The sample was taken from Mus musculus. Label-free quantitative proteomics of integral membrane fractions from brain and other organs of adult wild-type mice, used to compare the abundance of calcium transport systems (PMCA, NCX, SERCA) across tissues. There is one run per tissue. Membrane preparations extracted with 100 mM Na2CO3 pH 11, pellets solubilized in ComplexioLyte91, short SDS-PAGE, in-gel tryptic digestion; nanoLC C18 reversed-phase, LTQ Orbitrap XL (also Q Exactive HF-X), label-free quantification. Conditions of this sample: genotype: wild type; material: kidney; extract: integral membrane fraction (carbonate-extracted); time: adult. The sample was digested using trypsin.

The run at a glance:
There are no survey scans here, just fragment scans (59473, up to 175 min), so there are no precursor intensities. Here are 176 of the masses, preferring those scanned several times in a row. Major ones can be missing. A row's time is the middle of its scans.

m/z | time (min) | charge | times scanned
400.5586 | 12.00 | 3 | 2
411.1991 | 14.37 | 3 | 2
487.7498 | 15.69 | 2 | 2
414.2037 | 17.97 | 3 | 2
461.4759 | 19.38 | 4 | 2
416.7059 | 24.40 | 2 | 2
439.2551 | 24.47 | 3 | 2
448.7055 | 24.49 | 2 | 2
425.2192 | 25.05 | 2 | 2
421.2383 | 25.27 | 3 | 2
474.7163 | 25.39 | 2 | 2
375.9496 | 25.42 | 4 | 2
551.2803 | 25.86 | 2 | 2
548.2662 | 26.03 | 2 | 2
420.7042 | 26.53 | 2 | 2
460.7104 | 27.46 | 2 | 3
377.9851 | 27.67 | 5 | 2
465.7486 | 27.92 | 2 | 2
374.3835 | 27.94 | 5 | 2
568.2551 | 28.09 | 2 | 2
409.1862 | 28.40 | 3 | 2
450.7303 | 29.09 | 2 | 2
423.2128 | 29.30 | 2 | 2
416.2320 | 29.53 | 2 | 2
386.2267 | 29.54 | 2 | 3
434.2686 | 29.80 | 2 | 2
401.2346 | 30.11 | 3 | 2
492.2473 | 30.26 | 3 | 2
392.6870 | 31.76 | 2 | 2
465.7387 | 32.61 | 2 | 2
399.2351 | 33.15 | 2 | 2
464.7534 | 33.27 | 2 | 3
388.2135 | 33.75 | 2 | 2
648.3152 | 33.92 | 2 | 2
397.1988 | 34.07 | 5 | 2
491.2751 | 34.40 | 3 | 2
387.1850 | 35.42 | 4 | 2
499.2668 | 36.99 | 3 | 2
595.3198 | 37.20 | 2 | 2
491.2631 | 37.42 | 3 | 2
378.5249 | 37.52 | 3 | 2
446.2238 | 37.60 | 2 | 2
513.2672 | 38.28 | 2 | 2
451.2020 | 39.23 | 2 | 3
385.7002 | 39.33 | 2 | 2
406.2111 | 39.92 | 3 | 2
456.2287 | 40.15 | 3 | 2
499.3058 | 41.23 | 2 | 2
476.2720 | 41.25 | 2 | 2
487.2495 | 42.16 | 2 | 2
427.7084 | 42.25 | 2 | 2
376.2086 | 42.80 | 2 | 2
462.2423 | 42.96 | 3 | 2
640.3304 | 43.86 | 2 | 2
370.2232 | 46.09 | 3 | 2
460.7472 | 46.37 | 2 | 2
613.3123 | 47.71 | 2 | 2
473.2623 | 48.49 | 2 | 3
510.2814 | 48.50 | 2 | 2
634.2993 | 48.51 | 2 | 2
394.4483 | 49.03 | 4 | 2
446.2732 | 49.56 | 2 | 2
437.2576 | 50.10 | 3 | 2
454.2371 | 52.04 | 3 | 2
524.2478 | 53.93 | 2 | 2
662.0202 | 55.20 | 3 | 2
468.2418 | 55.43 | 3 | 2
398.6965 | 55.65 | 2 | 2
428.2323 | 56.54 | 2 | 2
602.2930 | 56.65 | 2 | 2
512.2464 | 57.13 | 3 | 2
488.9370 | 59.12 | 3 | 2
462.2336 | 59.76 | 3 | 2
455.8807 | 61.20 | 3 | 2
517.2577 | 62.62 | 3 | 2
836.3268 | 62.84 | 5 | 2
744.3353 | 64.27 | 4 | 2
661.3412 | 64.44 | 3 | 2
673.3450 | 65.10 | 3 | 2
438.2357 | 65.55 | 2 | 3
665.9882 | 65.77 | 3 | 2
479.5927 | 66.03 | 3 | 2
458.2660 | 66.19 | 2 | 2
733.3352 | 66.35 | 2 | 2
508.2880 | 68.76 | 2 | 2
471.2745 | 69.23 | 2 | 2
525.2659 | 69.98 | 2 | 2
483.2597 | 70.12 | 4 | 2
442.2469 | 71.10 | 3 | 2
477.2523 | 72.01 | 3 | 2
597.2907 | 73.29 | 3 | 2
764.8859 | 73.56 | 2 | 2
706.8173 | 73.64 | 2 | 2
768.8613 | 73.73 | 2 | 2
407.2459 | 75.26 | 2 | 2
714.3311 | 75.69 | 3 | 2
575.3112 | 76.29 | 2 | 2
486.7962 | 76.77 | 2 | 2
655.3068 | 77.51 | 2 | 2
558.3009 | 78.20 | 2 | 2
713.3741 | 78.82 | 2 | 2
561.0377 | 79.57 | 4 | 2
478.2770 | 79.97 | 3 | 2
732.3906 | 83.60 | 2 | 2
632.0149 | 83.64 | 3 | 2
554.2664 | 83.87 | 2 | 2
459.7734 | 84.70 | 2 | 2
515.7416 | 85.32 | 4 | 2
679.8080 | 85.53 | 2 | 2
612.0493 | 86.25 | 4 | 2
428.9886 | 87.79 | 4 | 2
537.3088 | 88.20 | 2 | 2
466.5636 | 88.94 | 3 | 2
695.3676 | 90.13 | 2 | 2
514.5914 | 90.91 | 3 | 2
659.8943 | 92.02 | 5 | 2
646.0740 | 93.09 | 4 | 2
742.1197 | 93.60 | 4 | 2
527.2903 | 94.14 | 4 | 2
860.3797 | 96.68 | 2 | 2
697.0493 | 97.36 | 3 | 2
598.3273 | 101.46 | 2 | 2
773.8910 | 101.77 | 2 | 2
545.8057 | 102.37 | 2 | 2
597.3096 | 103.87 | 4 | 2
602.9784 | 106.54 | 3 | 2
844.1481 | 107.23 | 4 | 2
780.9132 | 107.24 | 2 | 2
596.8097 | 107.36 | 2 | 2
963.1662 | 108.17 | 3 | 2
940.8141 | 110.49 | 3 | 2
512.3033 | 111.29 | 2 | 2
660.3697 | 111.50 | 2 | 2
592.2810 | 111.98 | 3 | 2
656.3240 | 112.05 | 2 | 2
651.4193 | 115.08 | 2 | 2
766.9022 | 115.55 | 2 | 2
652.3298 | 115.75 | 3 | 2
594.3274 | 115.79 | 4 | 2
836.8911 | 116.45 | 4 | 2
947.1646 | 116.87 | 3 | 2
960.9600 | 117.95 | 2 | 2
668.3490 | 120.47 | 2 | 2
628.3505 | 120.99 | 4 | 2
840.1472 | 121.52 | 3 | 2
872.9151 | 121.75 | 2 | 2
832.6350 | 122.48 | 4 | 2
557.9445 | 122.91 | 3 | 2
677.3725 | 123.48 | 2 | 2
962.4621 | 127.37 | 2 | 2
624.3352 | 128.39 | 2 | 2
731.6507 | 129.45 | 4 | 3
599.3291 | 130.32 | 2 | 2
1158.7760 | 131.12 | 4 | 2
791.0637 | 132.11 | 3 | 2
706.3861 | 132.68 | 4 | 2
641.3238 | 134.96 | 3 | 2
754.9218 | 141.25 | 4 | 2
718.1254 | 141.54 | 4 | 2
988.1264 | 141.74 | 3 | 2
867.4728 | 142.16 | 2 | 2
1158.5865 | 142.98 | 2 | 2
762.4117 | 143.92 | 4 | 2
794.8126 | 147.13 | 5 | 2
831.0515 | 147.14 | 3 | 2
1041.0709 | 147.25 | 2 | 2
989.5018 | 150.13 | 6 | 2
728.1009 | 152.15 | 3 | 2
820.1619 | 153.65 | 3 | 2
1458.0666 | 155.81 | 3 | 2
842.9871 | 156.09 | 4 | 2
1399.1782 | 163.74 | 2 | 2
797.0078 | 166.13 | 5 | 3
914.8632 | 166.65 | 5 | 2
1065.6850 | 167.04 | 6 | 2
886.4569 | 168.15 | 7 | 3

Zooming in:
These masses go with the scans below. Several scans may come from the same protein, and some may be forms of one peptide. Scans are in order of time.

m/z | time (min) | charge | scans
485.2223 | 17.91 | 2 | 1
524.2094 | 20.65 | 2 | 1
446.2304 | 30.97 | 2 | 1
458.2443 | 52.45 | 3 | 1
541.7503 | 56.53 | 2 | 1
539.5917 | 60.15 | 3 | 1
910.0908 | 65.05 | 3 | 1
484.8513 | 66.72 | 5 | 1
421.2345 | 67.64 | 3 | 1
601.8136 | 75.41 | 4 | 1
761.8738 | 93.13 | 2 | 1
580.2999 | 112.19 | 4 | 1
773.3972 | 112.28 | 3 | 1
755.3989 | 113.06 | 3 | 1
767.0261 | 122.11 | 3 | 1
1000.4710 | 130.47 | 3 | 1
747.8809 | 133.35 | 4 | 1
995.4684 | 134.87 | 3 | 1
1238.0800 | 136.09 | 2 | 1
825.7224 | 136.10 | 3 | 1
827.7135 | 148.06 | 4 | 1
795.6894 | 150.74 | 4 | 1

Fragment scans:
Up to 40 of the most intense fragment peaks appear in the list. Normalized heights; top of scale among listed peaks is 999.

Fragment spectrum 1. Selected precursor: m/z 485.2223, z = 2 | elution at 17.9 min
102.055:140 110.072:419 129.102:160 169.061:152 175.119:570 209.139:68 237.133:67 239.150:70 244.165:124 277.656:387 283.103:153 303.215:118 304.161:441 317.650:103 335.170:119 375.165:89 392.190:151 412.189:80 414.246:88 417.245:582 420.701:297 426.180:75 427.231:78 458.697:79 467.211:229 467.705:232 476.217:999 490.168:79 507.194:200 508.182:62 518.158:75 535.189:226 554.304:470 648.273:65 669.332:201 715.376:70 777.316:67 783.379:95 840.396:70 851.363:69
Proposed peptides:
- EGNDHIER: 99%
Fragment matches:
102.055 140 a1
110.072 419 imm H
129.102 160 unknown
169.061 152 b2-H2O
175.119 570 y1
209.139 68 unknown
237.133 67 unknown
239.150 70 unknown
244.165 124 unknown
277.656 387 y4^2
283.103 153 b3-H2O
303.215 118 unknown
304.161 441 y2
317.650 103 unknown
335.170 119 y5^2
375.165 89 unknown
392.190 151 y6^2
412.189 80 y7-NH3^2
414.246 88 unknown
417.245 582 y3
420.701 297 y7^2
426.180 75 unknown
427.231 78 unknown
458.697 79 unknown
467.211 229 unknown
467.705 232 unknown
476.217 999 p-H2O^2
490.168 79 unknown
507.194 200 unknown
508.182 62 unknown
518.158 75 unknown
535.189 226 b5-H2O
554.304 470 y4
648.273 65 b6-H2O
669.332 201 y5
715.376 70 unknown
777.316 67 b7-H2O
783.379 95 y6
840.396 70 y7
851.363 69 unknown

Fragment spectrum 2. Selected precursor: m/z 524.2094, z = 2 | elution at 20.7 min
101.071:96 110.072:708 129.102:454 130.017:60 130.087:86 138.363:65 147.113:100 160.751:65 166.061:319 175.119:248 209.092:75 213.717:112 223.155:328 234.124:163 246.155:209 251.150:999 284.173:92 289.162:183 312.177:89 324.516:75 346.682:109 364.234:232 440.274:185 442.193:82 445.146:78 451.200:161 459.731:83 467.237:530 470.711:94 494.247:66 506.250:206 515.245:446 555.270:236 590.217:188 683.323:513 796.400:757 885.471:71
Proposed peptides: unidentified

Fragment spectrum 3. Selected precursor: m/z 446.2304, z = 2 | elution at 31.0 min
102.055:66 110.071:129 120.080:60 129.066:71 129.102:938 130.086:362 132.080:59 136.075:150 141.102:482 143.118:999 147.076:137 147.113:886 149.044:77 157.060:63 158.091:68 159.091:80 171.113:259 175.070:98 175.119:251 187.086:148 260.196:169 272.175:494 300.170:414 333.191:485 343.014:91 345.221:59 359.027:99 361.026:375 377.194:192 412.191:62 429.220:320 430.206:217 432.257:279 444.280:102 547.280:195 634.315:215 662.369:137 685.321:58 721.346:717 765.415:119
Proposed peptides: no reliable match

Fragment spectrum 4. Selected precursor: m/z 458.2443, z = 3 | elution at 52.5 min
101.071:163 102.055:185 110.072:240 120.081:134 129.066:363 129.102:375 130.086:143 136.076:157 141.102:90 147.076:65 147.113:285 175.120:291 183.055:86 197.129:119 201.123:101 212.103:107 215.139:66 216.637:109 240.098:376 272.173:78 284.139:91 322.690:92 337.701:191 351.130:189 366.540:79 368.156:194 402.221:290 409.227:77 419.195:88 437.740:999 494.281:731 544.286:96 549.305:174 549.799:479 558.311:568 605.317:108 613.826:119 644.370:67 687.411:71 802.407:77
Proposed peptides:
- EQQLAEIETRR: 99%
Fragment matches:
101.071 163 imm Q
102.055 185 a1
110.072 240 unknown
120.081 134 unknown
129.066 363 unknown
129.102 375 unknown
130.086 143 unknown
136.076 157 unknown
141.102 90 unknown
147.076 65 unknown
147.113 285 unknown
175.120 291 y1
183.055 86 unknown
197.129 119 unknown
201.123 101 unknown
212.103 107 unknown
215.139 66 unknown
216.637 109 y3^2
240.098 376 b2-H2O
272.173 78 unknown
284.139 91 unknown
322.690 92 unknown
337.701 191 y5^2
351.130 189 unknown
366.540 79 unknown
368.156 194 b3-H2O
402.221 290 y6^2
409.227 77 unknown
419.195 88 unknown
437.740 999 y7^2
494.281 731 y8^2
544.286 96 y4-NH3
549.305 174 y9-H2O^2
549.799 479 y9-NH3^2
558.311 568 y9^2
605.317 108 unknown
613.826 119 y10-NH3^2
644.370 67 unknown
687.411 71 unknown
802.407 77 unknown

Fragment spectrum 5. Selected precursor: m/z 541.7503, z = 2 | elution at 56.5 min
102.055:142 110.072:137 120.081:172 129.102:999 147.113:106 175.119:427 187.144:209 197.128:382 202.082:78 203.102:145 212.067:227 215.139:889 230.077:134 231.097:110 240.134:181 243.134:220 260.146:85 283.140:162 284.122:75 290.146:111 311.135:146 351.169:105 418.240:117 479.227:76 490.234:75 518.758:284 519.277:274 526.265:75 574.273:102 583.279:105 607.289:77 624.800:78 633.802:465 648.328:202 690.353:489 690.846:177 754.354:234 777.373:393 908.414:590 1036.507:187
Proposed peptides: unidentified

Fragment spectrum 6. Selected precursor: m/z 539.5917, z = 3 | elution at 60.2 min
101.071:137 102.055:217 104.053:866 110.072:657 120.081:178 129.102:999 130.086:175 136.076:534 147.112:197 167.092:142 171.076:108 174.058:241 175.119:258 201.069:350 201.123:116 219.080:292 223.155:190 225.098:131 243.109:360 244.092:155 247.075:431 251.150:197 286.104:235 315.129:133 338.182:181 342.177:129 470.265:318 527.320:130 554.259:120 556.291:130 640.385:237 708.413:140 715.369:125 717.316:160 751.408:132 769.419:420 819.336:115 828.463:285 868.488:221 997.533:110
Proposed peptides:
- MDSTANEVEAVKVHS: 99%
Fragment matches:
101.071 137 unknown
102.055 217 imm E
104.053 866 imm M
110.072 657 imm H
120.081 178 unknown
129.102 999 unknown
130.086 175 unknown
136.076 534 unknown
147.112 197 unknown
167.092 142 unknown
171.076 108 unknown
174.058 241 unknown
175.119 258 unknown
201.069 350 unknown
201.123 116 unknown
219.080 292 a2
223.155 190 unknown
225.098 131 y2-H2O
243.109 360 y2
244.092 155 internal-NE
247.075 431 b2
251.150 197 unknown
286.104 235 unknown
315.129 133 internal-ANE
338.182 181 unknown
342.177 129 y3
470.265 318 unknown
527.320 130 unknown
554.259 120 unknown
556.291 130 y10^2
640.385 237 unknown
708.413 140 unknown
715.369 125 unknown
717.316 160 unknown
751.408 132 y7-H2O
769.419 420 y7
819.336 115 unknown
828.463 285 unknown
868.488 221 y8
997.533 110 y9

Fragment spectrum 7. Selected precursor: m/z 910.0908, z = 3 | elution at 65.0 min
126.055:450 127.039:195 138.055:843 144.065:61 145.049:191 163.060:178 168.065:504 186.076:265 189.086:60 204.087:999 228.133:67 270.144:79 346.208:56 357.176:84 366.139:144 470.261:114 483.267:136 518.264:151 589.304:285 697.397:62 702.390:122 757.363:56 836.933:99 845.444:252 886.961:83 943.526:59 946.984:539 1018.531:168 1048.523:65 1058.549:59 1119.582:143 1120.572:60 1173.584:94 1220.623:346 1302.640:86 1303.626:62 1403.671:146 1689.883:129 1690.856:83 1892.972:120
Proposed peptides:
- LENITTGTYTIHAQK, glycosylated (about 1038 Da of glycan, composition uncertain): 90%
Fragment matches:
126.055 450 unknown
127.039 195 unknown
138.055 843 oxonium HexNAc fragment
144.065 61 oxonium HexNAc fragment
145.049 191 unknown
163.060 178 unknown
168.065 504 oxonium HexNAc-2H2O
186.076 265 oxonium HexNAc-H2O
189.086 60 unknown
204.087 999 oxonium HexNAc
228.133 67 internal-NI
270.144 79 unknown
346.208 56 y3
357.176 84 b3
366.139 144 oxonium HexHexNAc
470.261 114 b4
483.267 136 y4
518.264 151 unknown
589.304 285 unknown
697.397 62 y6
702.390 122 unknown
757.363 56 unknown
836.933 99 unknown
845.444 252 Y0^2
886.961 83 unknown
943.526 59 unknown
946.984 539 Y1^2
1018.531 168 y9
1048.523 65 Y2^2
1058.549 59 unknown
1119.582 143 y10
1120.572 60 unknown
1173.584 94 unknown
1220.623 346 y11
1302.640 86 unknown
1303.626 62 unknown
1403.671 146 unknown
1689.883 129 Y0
1690.856 83 unknown
1892.972 120 Y1

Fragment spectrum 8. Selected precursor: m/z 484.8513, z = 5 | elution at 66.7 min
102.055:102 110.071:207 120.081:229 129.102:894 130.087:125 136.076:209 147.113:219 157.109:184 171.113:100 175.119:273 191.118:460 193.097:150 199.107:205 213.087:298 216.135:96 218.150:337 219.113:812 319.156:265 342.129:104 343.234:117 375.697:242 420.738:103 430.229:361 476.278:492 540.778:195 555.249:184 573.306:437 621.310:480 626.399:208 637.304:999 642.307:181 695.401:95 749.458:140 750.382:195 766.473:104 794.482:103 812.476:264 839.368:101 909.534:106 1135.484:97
Proposed peptides:
- IKPHLM[Oxidation]SQEVPEDWDKQPVK: 60%
Fragment matches:
102.055 102 imm E
110.071 207 imm H
120.081 229 unknown
129.102 894 y1-H2O
130.087 125 y1-NH3
136.076 209 unknown
147.113 219 y1
157.109 184 unknown
171.113 100 unknown
175.119 273 unknown
191.118 460 unknown
193.097 150 unknown
199.107 205 unknown
213.087 298 unknown
216.135 96 unknown
218.150 337 unknown
219.113 812 unknown
319.156 265 unknown
342.129 104 unknown
343.234 117 y3
375.697 242 unknown
420.738 103 unknown
430.229 361 unknown
476.278 492 unknown
540.778 195 b9^2
555.249 184 unknown
573.306 437 unknown
621.310 480 y10^2
626.399 208 unknown
637.304 999 unknown
642.307 181 unknown
695.401 95 unknown
749.458 140 unknown
750.382 195 unknown
766.473 104 unknown
794.482 103 unknown
812.476 264 unknown
839.368 101 unknown
909.534 106 unknown
1135.484 97 unknown

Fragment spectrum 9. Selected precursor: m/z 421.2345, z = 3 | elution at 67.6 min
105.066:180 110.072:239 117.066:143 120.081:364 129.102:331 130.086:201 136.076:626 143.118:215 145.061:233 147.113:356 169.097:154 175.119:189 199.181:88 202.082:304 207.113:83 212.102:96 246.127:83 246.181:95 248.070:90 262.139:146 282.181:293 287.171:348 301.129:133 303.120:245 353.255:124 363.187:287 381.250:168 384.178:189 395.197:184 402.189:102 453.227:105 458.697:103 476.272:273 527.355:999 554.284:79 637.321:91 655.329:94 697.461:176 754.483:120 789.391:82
Proposed peptides:
- [Formyl]-HHVLGTIITDK: 80%
Fragment matches:
105.066 180 unknown
110.072 239 imm H
117.066 143 unknown
120.081 364 unknown
129.102 331 y1-H2O
130.086 201 y1-NH3
136.076 626 unknown
143.118 215 unknown
145.061 233 unknown
147.113 356 y1
169.097 154 unknown
175.119 189 unknown
199.181 88 unknown
202.082 304 unknown
207.113 83 unknown
212.102 96 unknown
246.127 83 unknown
246.181 95 unknown
248.070 90 unknown
262.139 146 y2
282.181 293 unknown
287.171 348 unknown
301.129 133 unknown
303.120 245 b2
353.255 124 unknown
363.187 287 y3
381.250 168 unknown
384.178 189 b3-H2O
395.197 184 unknown
402.189 102 b3
453.227 105 unknown
458.697 103 unknown
476.272 273 y4
527.355 999 unknown
554.284 79 b5-H2O
637.321 91 unknown
655.329 94 b6-H2O
697.461 176 unknown
754.483 120 unknown
789.391 82 unknown

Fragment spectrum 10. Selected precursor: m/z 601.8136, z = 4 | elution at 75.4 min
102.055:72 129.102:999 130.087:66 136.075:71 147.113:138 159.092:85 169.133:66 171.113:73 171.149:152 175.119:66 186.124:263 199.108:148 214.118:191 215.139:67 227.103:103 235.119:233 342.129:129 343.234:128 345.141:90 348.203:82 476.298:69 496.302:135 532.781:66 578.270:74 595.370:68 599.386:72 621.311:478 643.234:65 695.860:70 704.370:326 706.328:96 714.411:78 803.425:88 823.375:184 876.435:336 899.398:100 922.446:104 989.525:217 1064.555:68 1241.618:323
Proposed peptides:
- IKPHLMSQEVPEDWDKQPVK: 90%
Fragment matches:
102.055 72 imm E
129.102 999 y1-H2O
130.087 66 y1-NH3
136.075 71 unknown
147.113 138 y1
159.092 85 imm W
169.133 66 unknown
171.113 73 unknown
171.149 152 unknown
175.119 66 unknown
186.124 263 unknown
199.108 148 unknown
214.118 191 unknown
215.139 67 unknown
227.103 103 unknown
235.119 233 unknown
342.129 129 internal-PED
343.234 128 y3
345.141 90 internal-SQE
348.203 82 internal-PHL
476.298 69 b4
496.302 135 unknown
532.781 66 b9^2
578.270 74 unknown
595.370 68 unknown
599.386 72 y5
621.311 478 y10^2
643.234 65 internal-PEDWD
695.860 70 unknown
704.370 326 unknown
706.328 96 unknown
714.411 78 y6
803.425 88 unknown
823.375 184 unknown
876.435 336 unknown
899.398 100 unknown
922.446 104 unknown
989.525 217 unknown
1064.555 68 b9
1241.618 323 y10

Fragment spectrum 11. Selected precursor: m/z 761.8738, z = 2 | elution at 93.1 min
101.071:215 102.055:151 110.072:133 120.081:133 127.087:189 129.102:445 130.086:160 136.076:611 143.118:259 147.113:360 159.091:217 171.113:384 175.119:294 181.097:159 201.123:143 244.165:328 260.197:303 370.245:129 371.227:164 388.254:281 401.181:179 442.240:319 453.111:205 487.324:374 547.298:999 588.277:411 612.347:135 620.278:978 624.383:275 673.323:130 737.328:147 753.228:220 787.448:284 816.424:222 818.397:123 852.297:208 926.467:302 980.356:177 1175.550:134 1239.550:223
Proposed peptides:
- GLLP[Oxidation]GC[Trioxidation]MYHVQLK: 65%
- GLLPGC[Trioxidation]M[Oxidation]YHVQLK: 20%
Fragment matches under the best match:
101.071 215 imm Q
102.055 151 unknown
110.072 133 imm H
120.081 133 unknown
127.087 189 unknown
129.102 445 y1-H2O
130.086 160 y1-NH3
136.076 611 imm Y
143.118 259 a2
147.113 360 y1
159.091 217 unknown
171.113 384 b2
175.119 294 unknown
181.097 159 unknown
201.123 143 unknown
244.165 328 unknown
260.197 303 y2
370.245 129 y3-H2O
371.227 164 y3-NH3
388.254 281 y3
401.181 179 unknown
442.240 319 unknown
453.111 205 internal-P[Oxidation]GC[Trioxidation]M
487.324 374 y4
547.298 999 unknown
588.277 411 unknown
612.347 135 unknown
620.278 978 y10^2
624.383 275 y5
673.323 130 unknown
737.328 147 unknown
753.228 220 internal-P[Oxidation]GC[Trioxidation]MYH
787.448 284 y6
816.424 222 unknown
818.397 123 unknown
852.297 208 unknown
926.467 302 unknown
980.356 177 unknown
1175.550 134 unknown
1239.550 223 y10

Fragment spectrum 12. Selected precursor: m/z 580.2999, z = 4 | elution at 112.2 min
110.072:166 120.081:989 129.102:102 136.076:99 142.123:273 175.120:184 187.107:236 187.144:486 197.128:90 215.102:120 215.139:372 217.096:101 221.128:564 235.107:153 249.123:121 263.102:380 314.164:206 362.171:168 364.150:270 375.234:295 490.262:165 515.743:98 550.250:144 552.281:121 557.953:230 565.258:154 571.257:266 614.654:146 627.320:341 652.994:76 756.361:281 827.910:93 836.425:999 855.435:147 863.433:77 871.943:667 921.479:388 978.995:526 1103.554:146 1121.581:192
Proposed peptides:
- ITFDVAPSRLDFTVEHDSLR: 99%
Fragment matches:
110.072 166 imm H
120.081 989 imm F
129.102 102 unknown
136.076 99 unknown
142.123 273 unknown
175.120 184 y1
187.107 236 internal-DV-CO
187.144 486 a2
197.128 90 b2-H2O
215.102 120 internal-DV
215.139 372 b2
217.096 101 unknown
221.128 564 internal-TF-CO
235.107 153 internal-FD-CO
249.123 121 internal-TF
263.102 380 internal-FD
314.164 206 y5^2
362.171 168 internal-FDV
364.150 270 internal-TFD
375.234 295 y3
490.262 165 y4
515.743 98 unknown
550.250 144 unknown
552.281 121 y9^2
557.953 230 y14^3
565.258 154 unknown
571.257 266 unknown
614.654 146 y16^3
627.320 341 y5
652.994 76 y17^3
756.361 281 y6
827.910 93 y14-NH3^2
836.425 999 y14^2
855.435 147 y7
863.433 77 y15-NH3^2
871.943 667 y15^2
921.479 388 y16^2
978.995 526 y17^2
1103.554 146 y9
1121.581 192 unknown

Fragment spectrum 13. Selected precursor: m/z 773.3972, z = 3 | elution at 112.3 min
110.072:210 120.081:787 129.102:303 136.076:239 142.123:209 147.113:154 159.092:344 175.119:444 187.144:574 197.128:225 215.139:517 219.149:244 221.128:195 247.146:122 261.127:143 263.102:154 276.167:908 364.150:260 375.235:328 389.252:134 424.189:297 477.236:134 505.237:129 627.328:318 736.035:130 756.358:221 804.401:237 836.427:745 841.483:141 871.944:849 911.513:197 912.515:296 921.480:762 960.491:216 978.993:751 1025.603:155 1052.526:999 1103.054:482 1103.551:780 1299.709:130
The same neutral mass as scan 12, at another charge and at about the same time. Recurring here: scan 12's y3, y5, y6, y9, y14^2, y15^2, y16^2 and y17^2.
Proposed peptides:
- ITFDVAPSRLDFTVEHDSLR: 99%
Fragment matches:
110.072 210 imm H
120.081 787 imm F
129.102 303 unknown
136.076 239 unknown
142.123 209 unknown
147.113 154 unknown
159.092 344 unknown
175.119 444 y1
187.144 574 a2
197.128 225 b2-H2O
215.139 517 b2
219.149 244 unknown
221.128 195 unknown
247.146 122 unknown
261.127 143 unknown
263.102 154 internal-FD
276.167 908 unknown
364.150 260 internal-TFD
375.235 328 y3
389.252 134 unknown
424.189 297 unknown
477.236 134 b4
505.237 129 unknown
627.328 318 y5
736.035 130 unknown
756.358 221 y6
804.401 237 unknown
836.427 745 y14^2
841.483 141 unknown
871.944 849 y15^2
911.513 197 unknown
912.515 296 unknown
921.480 762 y16^2
960.491 216 unknown
978.993 751 y17^2
1025.603 155 unknown
1052.526 999 y18^2
1103.054 482 y19^2
1103.551 780 y9
1299.709 130 unknown

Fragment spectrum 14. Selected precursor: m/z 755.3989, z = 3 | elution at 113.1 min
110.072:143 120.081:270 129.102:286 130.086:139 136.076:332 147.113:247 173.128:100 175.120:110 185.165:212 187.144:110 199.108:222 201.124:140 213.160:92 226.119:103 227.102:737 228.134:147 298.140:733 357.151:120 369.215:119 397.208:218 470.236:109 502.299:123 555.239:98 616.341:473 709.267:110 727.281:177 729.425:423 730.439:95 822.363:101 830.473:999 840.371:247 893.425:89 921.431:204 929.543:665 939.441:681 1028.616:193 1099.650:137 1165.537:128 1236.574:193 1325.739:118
Proposed peptides:
- VLN[Deamidated]GPDGEGVPEAVVTLNNQIK: 90%
Fragment matches:
110.072 143 unknown
120.081 270 unknown
129.102 286 y1-H2O
130.086 139 y1-NH3
136.076 332 unknown
147.113 247 y1
173.128 100 internal-VT-CO
175.120 110 unknown
185.165 212 a2
187.144 110 unknown
199.108 222 internal-PE-CO
201.124 140 internal-VT
213.160 92 b2
226.119 103 unknown
227.102 737 internal-PE
228.134 147 internal-LN
298.140 733 internal-PEA
357.151 120 internal-NNQ
369.215 119 unknown
397.208 218 internal-VPEA
470.236 109 internal-LNNQ
502.299 123 y4
555.239 98 internal-PDGEGV
616.341 473 y5
709.267 110 unknown
727.281 177 unknown
729.425 423 y6
730.439 95 unknown
822.363 101 b9-H2O
830.473 999 y7
840.371 247 b9
893.425 89 unknown
921.431 204 b10-H2O
929.543 665 y8
939.441 681 b10
1028.616 193 y9
1099.650 137 y10
1165.537 128 b12
1236.574 193 b13
1325.739 118 y12

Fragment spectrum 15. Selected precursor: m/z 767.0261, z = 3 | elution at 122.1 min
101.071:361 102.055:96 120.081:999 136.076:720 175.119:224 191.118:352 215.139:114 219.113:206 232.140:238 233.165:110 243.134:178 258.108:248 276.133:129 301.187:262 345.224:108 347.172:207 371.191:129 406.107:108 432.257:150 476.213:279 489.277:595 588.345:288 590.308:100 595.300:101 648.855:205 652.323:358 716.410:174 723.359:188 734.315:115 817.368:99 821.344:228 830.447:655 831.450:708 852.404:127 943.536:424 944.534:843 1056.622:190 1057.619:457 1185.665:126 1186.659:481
Proposed peptides:
- ELLFYPPSMEATVSGESC[Carbamidomethyl]PGK: 90%
Fragment matches:
101.071 361 unknown
102.055 96 a1
120.081 999 imm F
136.076 720 imm Y
175.119 224 unknown
191.118 352 unknown
215.139 114 a2
219.113 206 unknown
232.140 238 unknown
233.165 110 unknown
243.134 178 b2
258.108 248 unknown
276.133 129 unknown
301.187 262 y3
345.224 108 unknown
347.172 207 unknown
371.191 129 unknown
406.107 108 unknown
432.257 150 unknown
476.213 279 unknown
489.277 595 unknown
588.345 288 unknown
590.308 100 unknown
595.300 101 unknown
648.855 205 unknown
652.323 358 unknown
716.410 174 unknown
723.359 188 unknown
734.315 115 y7
817.368 99 y16^2
821.344 228 y8
830.447 655 unknown
831.450 708 unknown
852.404 127 unknown
943.536 424 unknown
944.534 843 unknown
1056.622 190 unknown
1057.619 457 unknown
1185.665 126 unknown
1186.659 481 unknown
Apparently also in the isolation window: AFQELLNQVGSLGR [z=2] - y1 175.119, b2 219.113, y2 232.140, y3 345.224, b3 347.172, y4 432.257, b4 476.213, y5 489.277, y6 588.345, y7 716.410, y8 830.447, y9 943.536, y10 1056.622, y11 1185.665

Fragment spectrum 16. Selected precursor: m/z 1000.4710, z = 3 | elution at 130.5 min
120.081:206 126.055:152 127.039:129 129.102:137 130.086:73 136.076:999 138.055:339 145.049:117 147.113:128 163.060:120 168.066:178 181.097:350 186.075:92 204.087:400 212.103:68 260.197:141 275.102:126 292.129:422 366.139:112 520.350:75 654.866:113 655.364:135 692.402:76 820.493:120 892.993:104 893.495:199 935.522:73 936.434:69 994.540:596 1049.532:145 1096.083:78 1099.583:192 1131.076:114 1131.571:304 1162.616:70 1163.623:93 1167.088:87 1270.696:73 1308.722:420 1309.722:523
Proposed peptides:
- YQTDC[Carbamidomethyl]APNNGYFM[Oxidation]IPLYDKGDFILK: 90%
Fragment matches:
120.081 206 imm F
126.055 152 unknown
127.039 129 unknown
129.102 137 y1-H2O
130.086 73 y1-NH3
136.076 999 imm Y
138.055 339 unknown
145.049 117 unknown
147.113 128 y1
163.060 120 unknown
168.066 178 unknown
181.097 350 unknown
186.075 92 unknown
204.087 400 unknown
212.103 68 unknown
260.197 141 y2
275.102 126 b2-NH3
292.129 422 b2
366.139 112 unknown
520.350 75 y4
654.866 113 y11^2
655.364 135 y11^2 13C
692.402 76 y6
820.493 120 y7
892.993 104 unknown
893.495 199 unknown
935.522 73 y8
936.434 69 unknown
994.540 596 unknown
1049.532 145 unknown
1096.083 78 unknown
1099.583 192 unknown
1131.076 114 y19^2
1131.571 304 y19^2 13C
1162.616 70 unknown
1163.623 93 unknown
1167.088 87 unknown
1270.696 73 unknown
1308.722 420 y11
1309.722 523 y11 13C

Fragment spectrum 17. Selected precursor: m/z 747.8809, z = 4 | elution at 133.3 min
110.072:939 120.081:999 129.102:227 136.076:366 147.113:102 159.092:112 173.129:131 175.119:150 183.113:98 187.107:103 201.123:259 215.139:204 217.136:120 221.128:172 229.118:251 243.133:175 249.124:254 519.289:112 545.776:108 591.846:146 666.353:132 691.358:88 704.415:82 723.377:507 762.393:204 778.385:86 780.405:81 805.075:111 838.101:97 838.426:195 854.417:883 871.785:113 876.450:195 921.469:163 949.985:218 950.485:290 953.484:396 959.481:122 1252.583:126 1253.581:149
Proposed peptides:
- LDFTVEHDSLRIEPVFHVMGFSVTGR: 99%
Fragment matches:
110.072 939 imm H
120.081 999 imm F
129.102 227 unknown
136.076 366 unknown
147.113 102 unknown
159.092 112 unknown
173.129 131 unknown
175.119 150 y1
183.113 98 unknown
187.107 103 internal-SV
201.123 259 a2
215.139 204 internal-IE-CO
217.136 120 unknown
221.128 172 internal-FT-CO
229.118 251 b2
243.133 175 internal-IE
249.124 254 internal-FT
519.289 112 y5
545.776 108 y10^2
591.846 146 unknown
666.353 132 y6
691.358 88 unknown
704.415 82 unknown
723.377 507 y7
762.393 204 unknown
778.385 86 b13^2
780.405 81 unknown
805.075 111 y21^3
838.101 97 y22^3
838.426 195 y15^2
854.417 883 y8
871.785 113 y23^3
876.450 195 b15^2
921.469 163 unknown
949.985 218 b16^2
950.485 290 b16^2 13C
953.484 396 y9
959.481 122 unknown
1252.583 126 unknown
1253.581 149 unknown

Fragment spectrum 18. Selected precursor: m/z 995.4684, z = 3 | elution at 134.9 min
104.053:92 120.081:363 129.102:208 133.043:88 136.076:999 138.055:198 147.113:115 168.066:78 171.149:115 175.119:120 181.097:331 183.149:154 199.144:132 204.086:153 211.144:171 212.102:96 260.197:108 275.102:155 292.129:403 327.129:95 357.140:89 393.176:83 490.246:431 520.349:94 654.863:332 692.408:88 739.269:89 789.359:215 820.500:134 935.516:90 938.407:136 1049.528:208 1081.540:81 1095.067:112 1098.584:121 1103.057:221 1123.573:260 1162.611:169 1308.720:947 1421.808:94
Compared with scan 16, this peptide measures about 15.01 Da lighter. Recurring here: that scan's b2, y1, y2, y4, y7, y8, y11 and y11^2. Moved by the same mass, divided by the ion's charge: that scan's y19^2 to 1123.573.
Proposed peptides:
- YQTDC[Carbamidomethyl]APNN[Deamidated]GYFMIPLYDKGDFILK: 75%
- YQTDC[Carbamidomethyl]APN[Deamidated]NGYFMIPLYDKGDFILK: 15%
Fragment matches under the best match:
104.053 92 imm M
120.081 363 imm F
129.102 208 y1-H2O
133.043 88 imm C(cam)
136.076 999 imm Y
138.055 198 unknown
147.113 115 y1
168.066 78 unknown
171.149 115 unknown
175.119 120 unknown
181.097 331 unknown
183.149 154 internal-IP-CO
199.144 132 unknown
204.086 153 unknown
211.144 171 internal-IP
212.102 96 internal-PN
260.197 108 y2
275.102 155 b2-NH3
292.129 403 b2
327.129 95 internal-PNN[Deamidated]
357.140 89 unknown
393.176 83 b3
490.246 431 unknown
520.349 94 y4
654.863 332 y11^2
692.408 88 unknown
739.269 89 b6
789.359 215 unknown
820.500 134 y7
935.516 90 y8
938.407 136 unknown
1049.528 208 unknown
1081.540 81 unknown
1095.067 112 unknown
1098.584 121 y9
1103.057 221 unknown
1123.573 260 y19^2
1162.611 169 unknown
1308.720 947 y11
1421.808 94 y12

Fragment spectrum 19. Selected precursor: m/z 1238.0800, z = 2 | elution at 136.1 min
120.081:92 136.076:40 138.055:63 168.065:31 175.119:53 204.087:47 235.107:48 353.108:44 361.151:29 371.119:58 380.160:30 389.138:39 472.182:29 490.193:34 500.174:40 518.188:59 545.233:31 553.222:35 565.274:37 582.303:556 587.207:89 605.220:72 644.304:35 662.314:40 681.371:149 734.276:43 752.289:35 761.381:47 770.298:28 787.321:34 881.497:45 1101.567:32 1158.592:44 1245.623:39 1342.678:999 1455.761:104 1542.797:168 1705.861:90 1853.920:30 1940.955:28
Proposed peptides:
- EDGSFSFYSLPSGGYTVVPFYR: 99%
Fragment matches:
120.081 92 imm F
136.076 40 imm Y
138.055 63 unknown
168.065 31 unknown
175.119 53 y1
204.087 47 unknown
235.107 48 internal-SF
353.108 44 unknown
361.151 29 unknown
371.119 58 b4-H2O
380.160 30 unknown
389.138 39 unknown
472.182 29 unknown
490.193 34 unknown
500.174 40 unknown
518.188 59 b5-H2O
545.233 31 unknown
553.222 35 unknown
565.274 37 y4-NH3
582.303 556 y4
587.207 89 unknown
605.220 72 b6-H2O
644.304 35 unknown
662.314 40 unknown
681.371 149 y5
734.276 43 unknown
752.289 35 b7-H2O
761.381 47 unknown
770.298 28 b7
787.321 34 unknown
881.497 45 unknown
1101.567 32 y9
1158.592 44 y10
1245.623 39 y11
1342.678 999 y12
1455.761 104 y13
1542.797 168 y14
1705.861 90 y15
1853.920 30 unknown
1940.955 28 unknown

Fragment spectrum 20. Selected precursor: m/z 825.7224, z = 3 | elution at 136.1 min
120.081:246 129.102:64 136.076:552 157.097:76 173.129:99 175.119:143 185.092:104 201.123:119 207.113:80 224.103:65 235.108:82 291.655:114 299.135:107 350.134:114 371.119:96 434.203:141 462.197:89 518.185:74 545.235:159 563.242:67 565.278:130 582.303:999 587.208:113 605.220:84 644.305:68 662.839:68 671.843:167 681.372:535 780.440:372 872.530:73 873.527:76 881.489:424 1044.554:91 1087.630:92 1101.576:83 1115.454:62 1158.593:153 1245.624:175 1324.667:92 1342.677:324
Same neutral mass as scan 19, at another charge and at about the same time. Shared peaks include scan 19's y1, y4, y5, y9, y10, y11 and y12.
Proposed peptides:
- EDGSFSFYSLPSGGYTVVPFYR: 90%
Fragment matches:
120.081 246 imm F
129.102 64 unknown
136.076 552 imm Y
157.097 76 internal-PS-CO
173.129 99 internal-SL-CO
175.119 143 y1
185.092 104 internal-PS
201.123 119 internal-SL
207.113 80 internal-SF-CO
224.103 65 unknown
235.108 82 internal-SF
291.655 114 y4^2
299.135 107 internal-PSGG
350.134 114 unknown
371.119 96 b4-H2O
434.203 141 unknown
462.197 89 internal-PSGGY
518.185 74 b5-H2O
545.235 159 unknown
563.242 67 internal-PSGGYT
565.278 130 y4-NH3
582.303 999 y4
587.208 113 unknown
605.220 84 b6-H2O
644.305 68 unknown
662.839 68 y12-H2O^2
671.843 167 y12^2
681.372 535 y5
780.440 372 y6
872.530 73 unknown
873.527 76 unknown
881.489 424 y7
1044.554 91 y8
1087.630 92 unknown
1101.576 83 y9
1115.454 62 unknown
1158.593 153 y10
1245.624 175 y11
1324.667 92 y12-H2O
1342.677 324 y12

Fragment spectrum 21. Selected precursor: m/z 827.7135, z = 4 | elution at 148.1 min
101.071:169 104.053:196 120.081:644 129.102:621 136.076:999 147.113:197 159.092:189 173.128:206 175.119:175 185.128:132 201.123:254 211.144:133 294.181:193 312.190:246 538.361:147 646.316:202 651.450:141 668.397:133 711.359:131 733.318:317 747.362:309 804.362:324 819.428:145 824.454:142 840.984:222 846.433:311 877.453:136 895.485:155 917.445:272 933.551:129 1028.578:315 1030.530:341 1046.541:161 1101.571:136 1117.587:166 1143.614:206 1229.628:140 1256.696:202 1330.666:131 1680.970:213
Proposed peptides:
- KLPEQDIAQGSYIALPLTLLLLLAGYNHDK: 90%
Fragment matches:
101.071 169 imm Q
104.053 196 unknown
120.081 644 unknown
129.102 621 y1-H2O
136.076 999 imm Y
147.113 197 y1
159.092 189 unknown
173.128 206 unknown
175.119 175 unknown
185.128 132 internal-IA
201.123 254 unknown
211.144 133 internal-LP
294.181 193 internal-PLT-H2O
312.190 246 internal-PLT
538.361 147 internal-PLTLL
646.316 202 unknown
651.450 141 unknown
668.397 133 unknown
711.359 131 b6
733.318 317 y6
747.362 309 unknown
804.362 324 y7
819.428 145 unknown
824.454 142 b7
840.984 222 y15^2
846.433 311 unknown
877.453 136 unknown
895.485 155 b8
917.445 272 y8
933.551 129 unknown
1028.578 315 unknown
1030.530 341 y9
1046.541 161 unknown
1101.571 136 unknown
1117.587 166 unknown
1143.614 206 y10
1229.628 140 unknown
1256.696 202 y11
1330.666 131 b12
1680.970 213 y15

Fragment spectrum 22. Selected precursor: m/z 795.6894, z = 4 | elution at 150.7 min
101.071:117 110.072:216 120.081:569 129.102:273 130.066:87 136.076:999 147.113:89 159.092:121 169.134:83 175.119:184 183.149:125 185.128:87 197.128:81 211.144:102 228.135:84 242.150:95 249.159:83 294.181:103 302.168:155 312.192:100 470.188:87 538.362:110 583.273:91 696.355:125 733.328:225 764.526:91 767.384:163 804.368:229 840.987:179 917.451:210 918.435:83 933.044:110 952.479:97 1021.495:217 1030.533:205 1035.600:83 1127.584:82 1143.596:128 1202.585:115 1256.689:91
Relative to scan 21, the neutral mass is about 128.10 Da lighter. Shared peaks include that scan's y1, y6, y7, y8, y9, y10, y11 and y15^2. Shifted by that mass: scan 21's b6 to 583.273 (b5 here), b7 to 696.355 (b6 here), b8 to 767.384 (b7 here), b12 to 1202.585 (b11 here).
Proposed peptides:
- LPEQDIAQGSYIALPLTLLLLLAGYNHDK: 99%
Fragment matches:
101.071 117 imm Q
110.072 216 imm H
120.081 569 unknown
129.102 273 y1-H2O
130.066 87 unknown
136.076 999 imm Y
147.113 89 y1
159.092 121 unknown
169.134 83 unknown
175.119 184 unknown
183.149 125 a2
185.128 87 internal-IA
197.128 81 unknown
211.144 102 b2
228.135 84 unknown
242.150 95 internal-LAG
249.159 83 unknown
294.181 103 unknown
302.168 155 unknown
312.192 100 a3
470.188 87 internal-PEQD
538.362 110 internal-PLTLL
583.273 91 b5
696.355 125 b6
733.328 225 y6
764.526 91 unknown
767.384 163 b7
804.368 229 y7
840.987 179 y15^2
917.451 210 y8
918.435 83 unknown
933.044 110 y17^2
952.479 97 b9
1021.495 217 b10-H2O
1030.533 205 y9
1035.600 83 unknown
1127.584 82 unknown
1143.596 128 y10
1202.585 115 b11
1256.689 91 y11

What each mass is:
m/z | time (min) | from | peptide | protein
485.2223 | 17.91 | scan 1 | EGNDHIER | Nomo1
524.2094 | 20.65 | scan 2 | unassigned | -
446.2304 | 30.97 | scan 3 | unassigned | -
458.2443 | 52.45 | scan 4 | EQQLAEIETRR | Nomo1
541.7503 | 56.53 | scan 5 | unassigned | -
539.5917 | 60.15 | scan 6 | MDSTANEVEAVKVHS | P4hb
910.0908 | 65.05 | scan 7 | LENITTGTYTIHAQK, glycosylated (about 1038 Da of glycan, composition uncertain) | Nomo1
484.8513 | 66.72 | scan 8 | IKPHLM[Oxidation]SQEVPEDWDKQPVK (uncertain) | P4hb, if the peptide is right
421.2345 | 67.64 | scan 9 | [Formyl]-HHVLGTIITDK (uncertain) | Nomo1, if the peptide is right
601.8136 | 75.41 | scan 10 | IKPHLMSQEVPEDWDKQPVK | P4hb
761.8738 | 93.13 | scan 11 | GLLP[Oxidation]GC[Trioxidation]MYHVQLK (site uncertain) | Nomo1
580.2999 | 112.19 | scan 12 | ITFDVAPSRLDFTVEHDSLR | Nomo1
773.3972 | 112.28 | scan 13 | ITFDVAPSRLDFTVEHDSLR | Nomo1
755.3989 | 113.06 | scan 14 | VLN[Deamidated]GPDGEGVPEAVVTLNNQIK | Nomo1
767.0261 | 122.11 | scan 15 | ELLFYPPSMEATVSGESC[Carbamidomethyl]PGK | Nomo1
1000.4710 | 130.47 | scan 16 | YQTDC[Carbamidomethyl]APNNGYFM[Oxidation]IPLYDKGDFILK | Nomo1
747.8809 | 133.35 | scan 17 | LDFTVEHDSLRIEPVFHVMGFSVTGR | Nomo1
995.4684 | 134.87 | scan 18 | YQTDC[Carbamidomethyl]APNN[Deamidated]GYFMIPLYDKGDFILK (site uncertain) | Nomo1
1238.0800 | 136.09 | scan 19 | EDGSFSFYSLPSGGYTVVPFYR | Nomo1
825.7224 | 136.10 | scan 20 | EDGSFSFYSLPSGGYTVVPFYR | Nomo1
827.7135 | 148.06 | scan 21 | KLPEQDIAQGSYIALPLTLLLLLAGYNHDK | Nomo1
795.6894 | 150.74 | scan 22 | LPEQDIAQGSYIALPLTLLLLLAGYNHDK | Nomo1

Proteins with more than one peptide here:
- Scans 1, 4, 7, 11, 12, 13, 14, 15, 16, 17, 18, 19, 20, 21 and 22: 12 peptides of BOS complex subunit NOMO1 (Nomo1, Q6GQT9). These scans cover residues 59-83, 267-288, 292-348, 359-373, 700-710, 763-783, 999-1011, 1013-1020 and 1142-1171 of its 1214 residues. Scan 9 may belong here too.
- Scans 6 and 10: 2 peptides of Protein disulfide-isomerase (P4hb, P09103). These scans cover residues 353-372 and 427-441 of its 509 residues. Scan 8 may belong here too.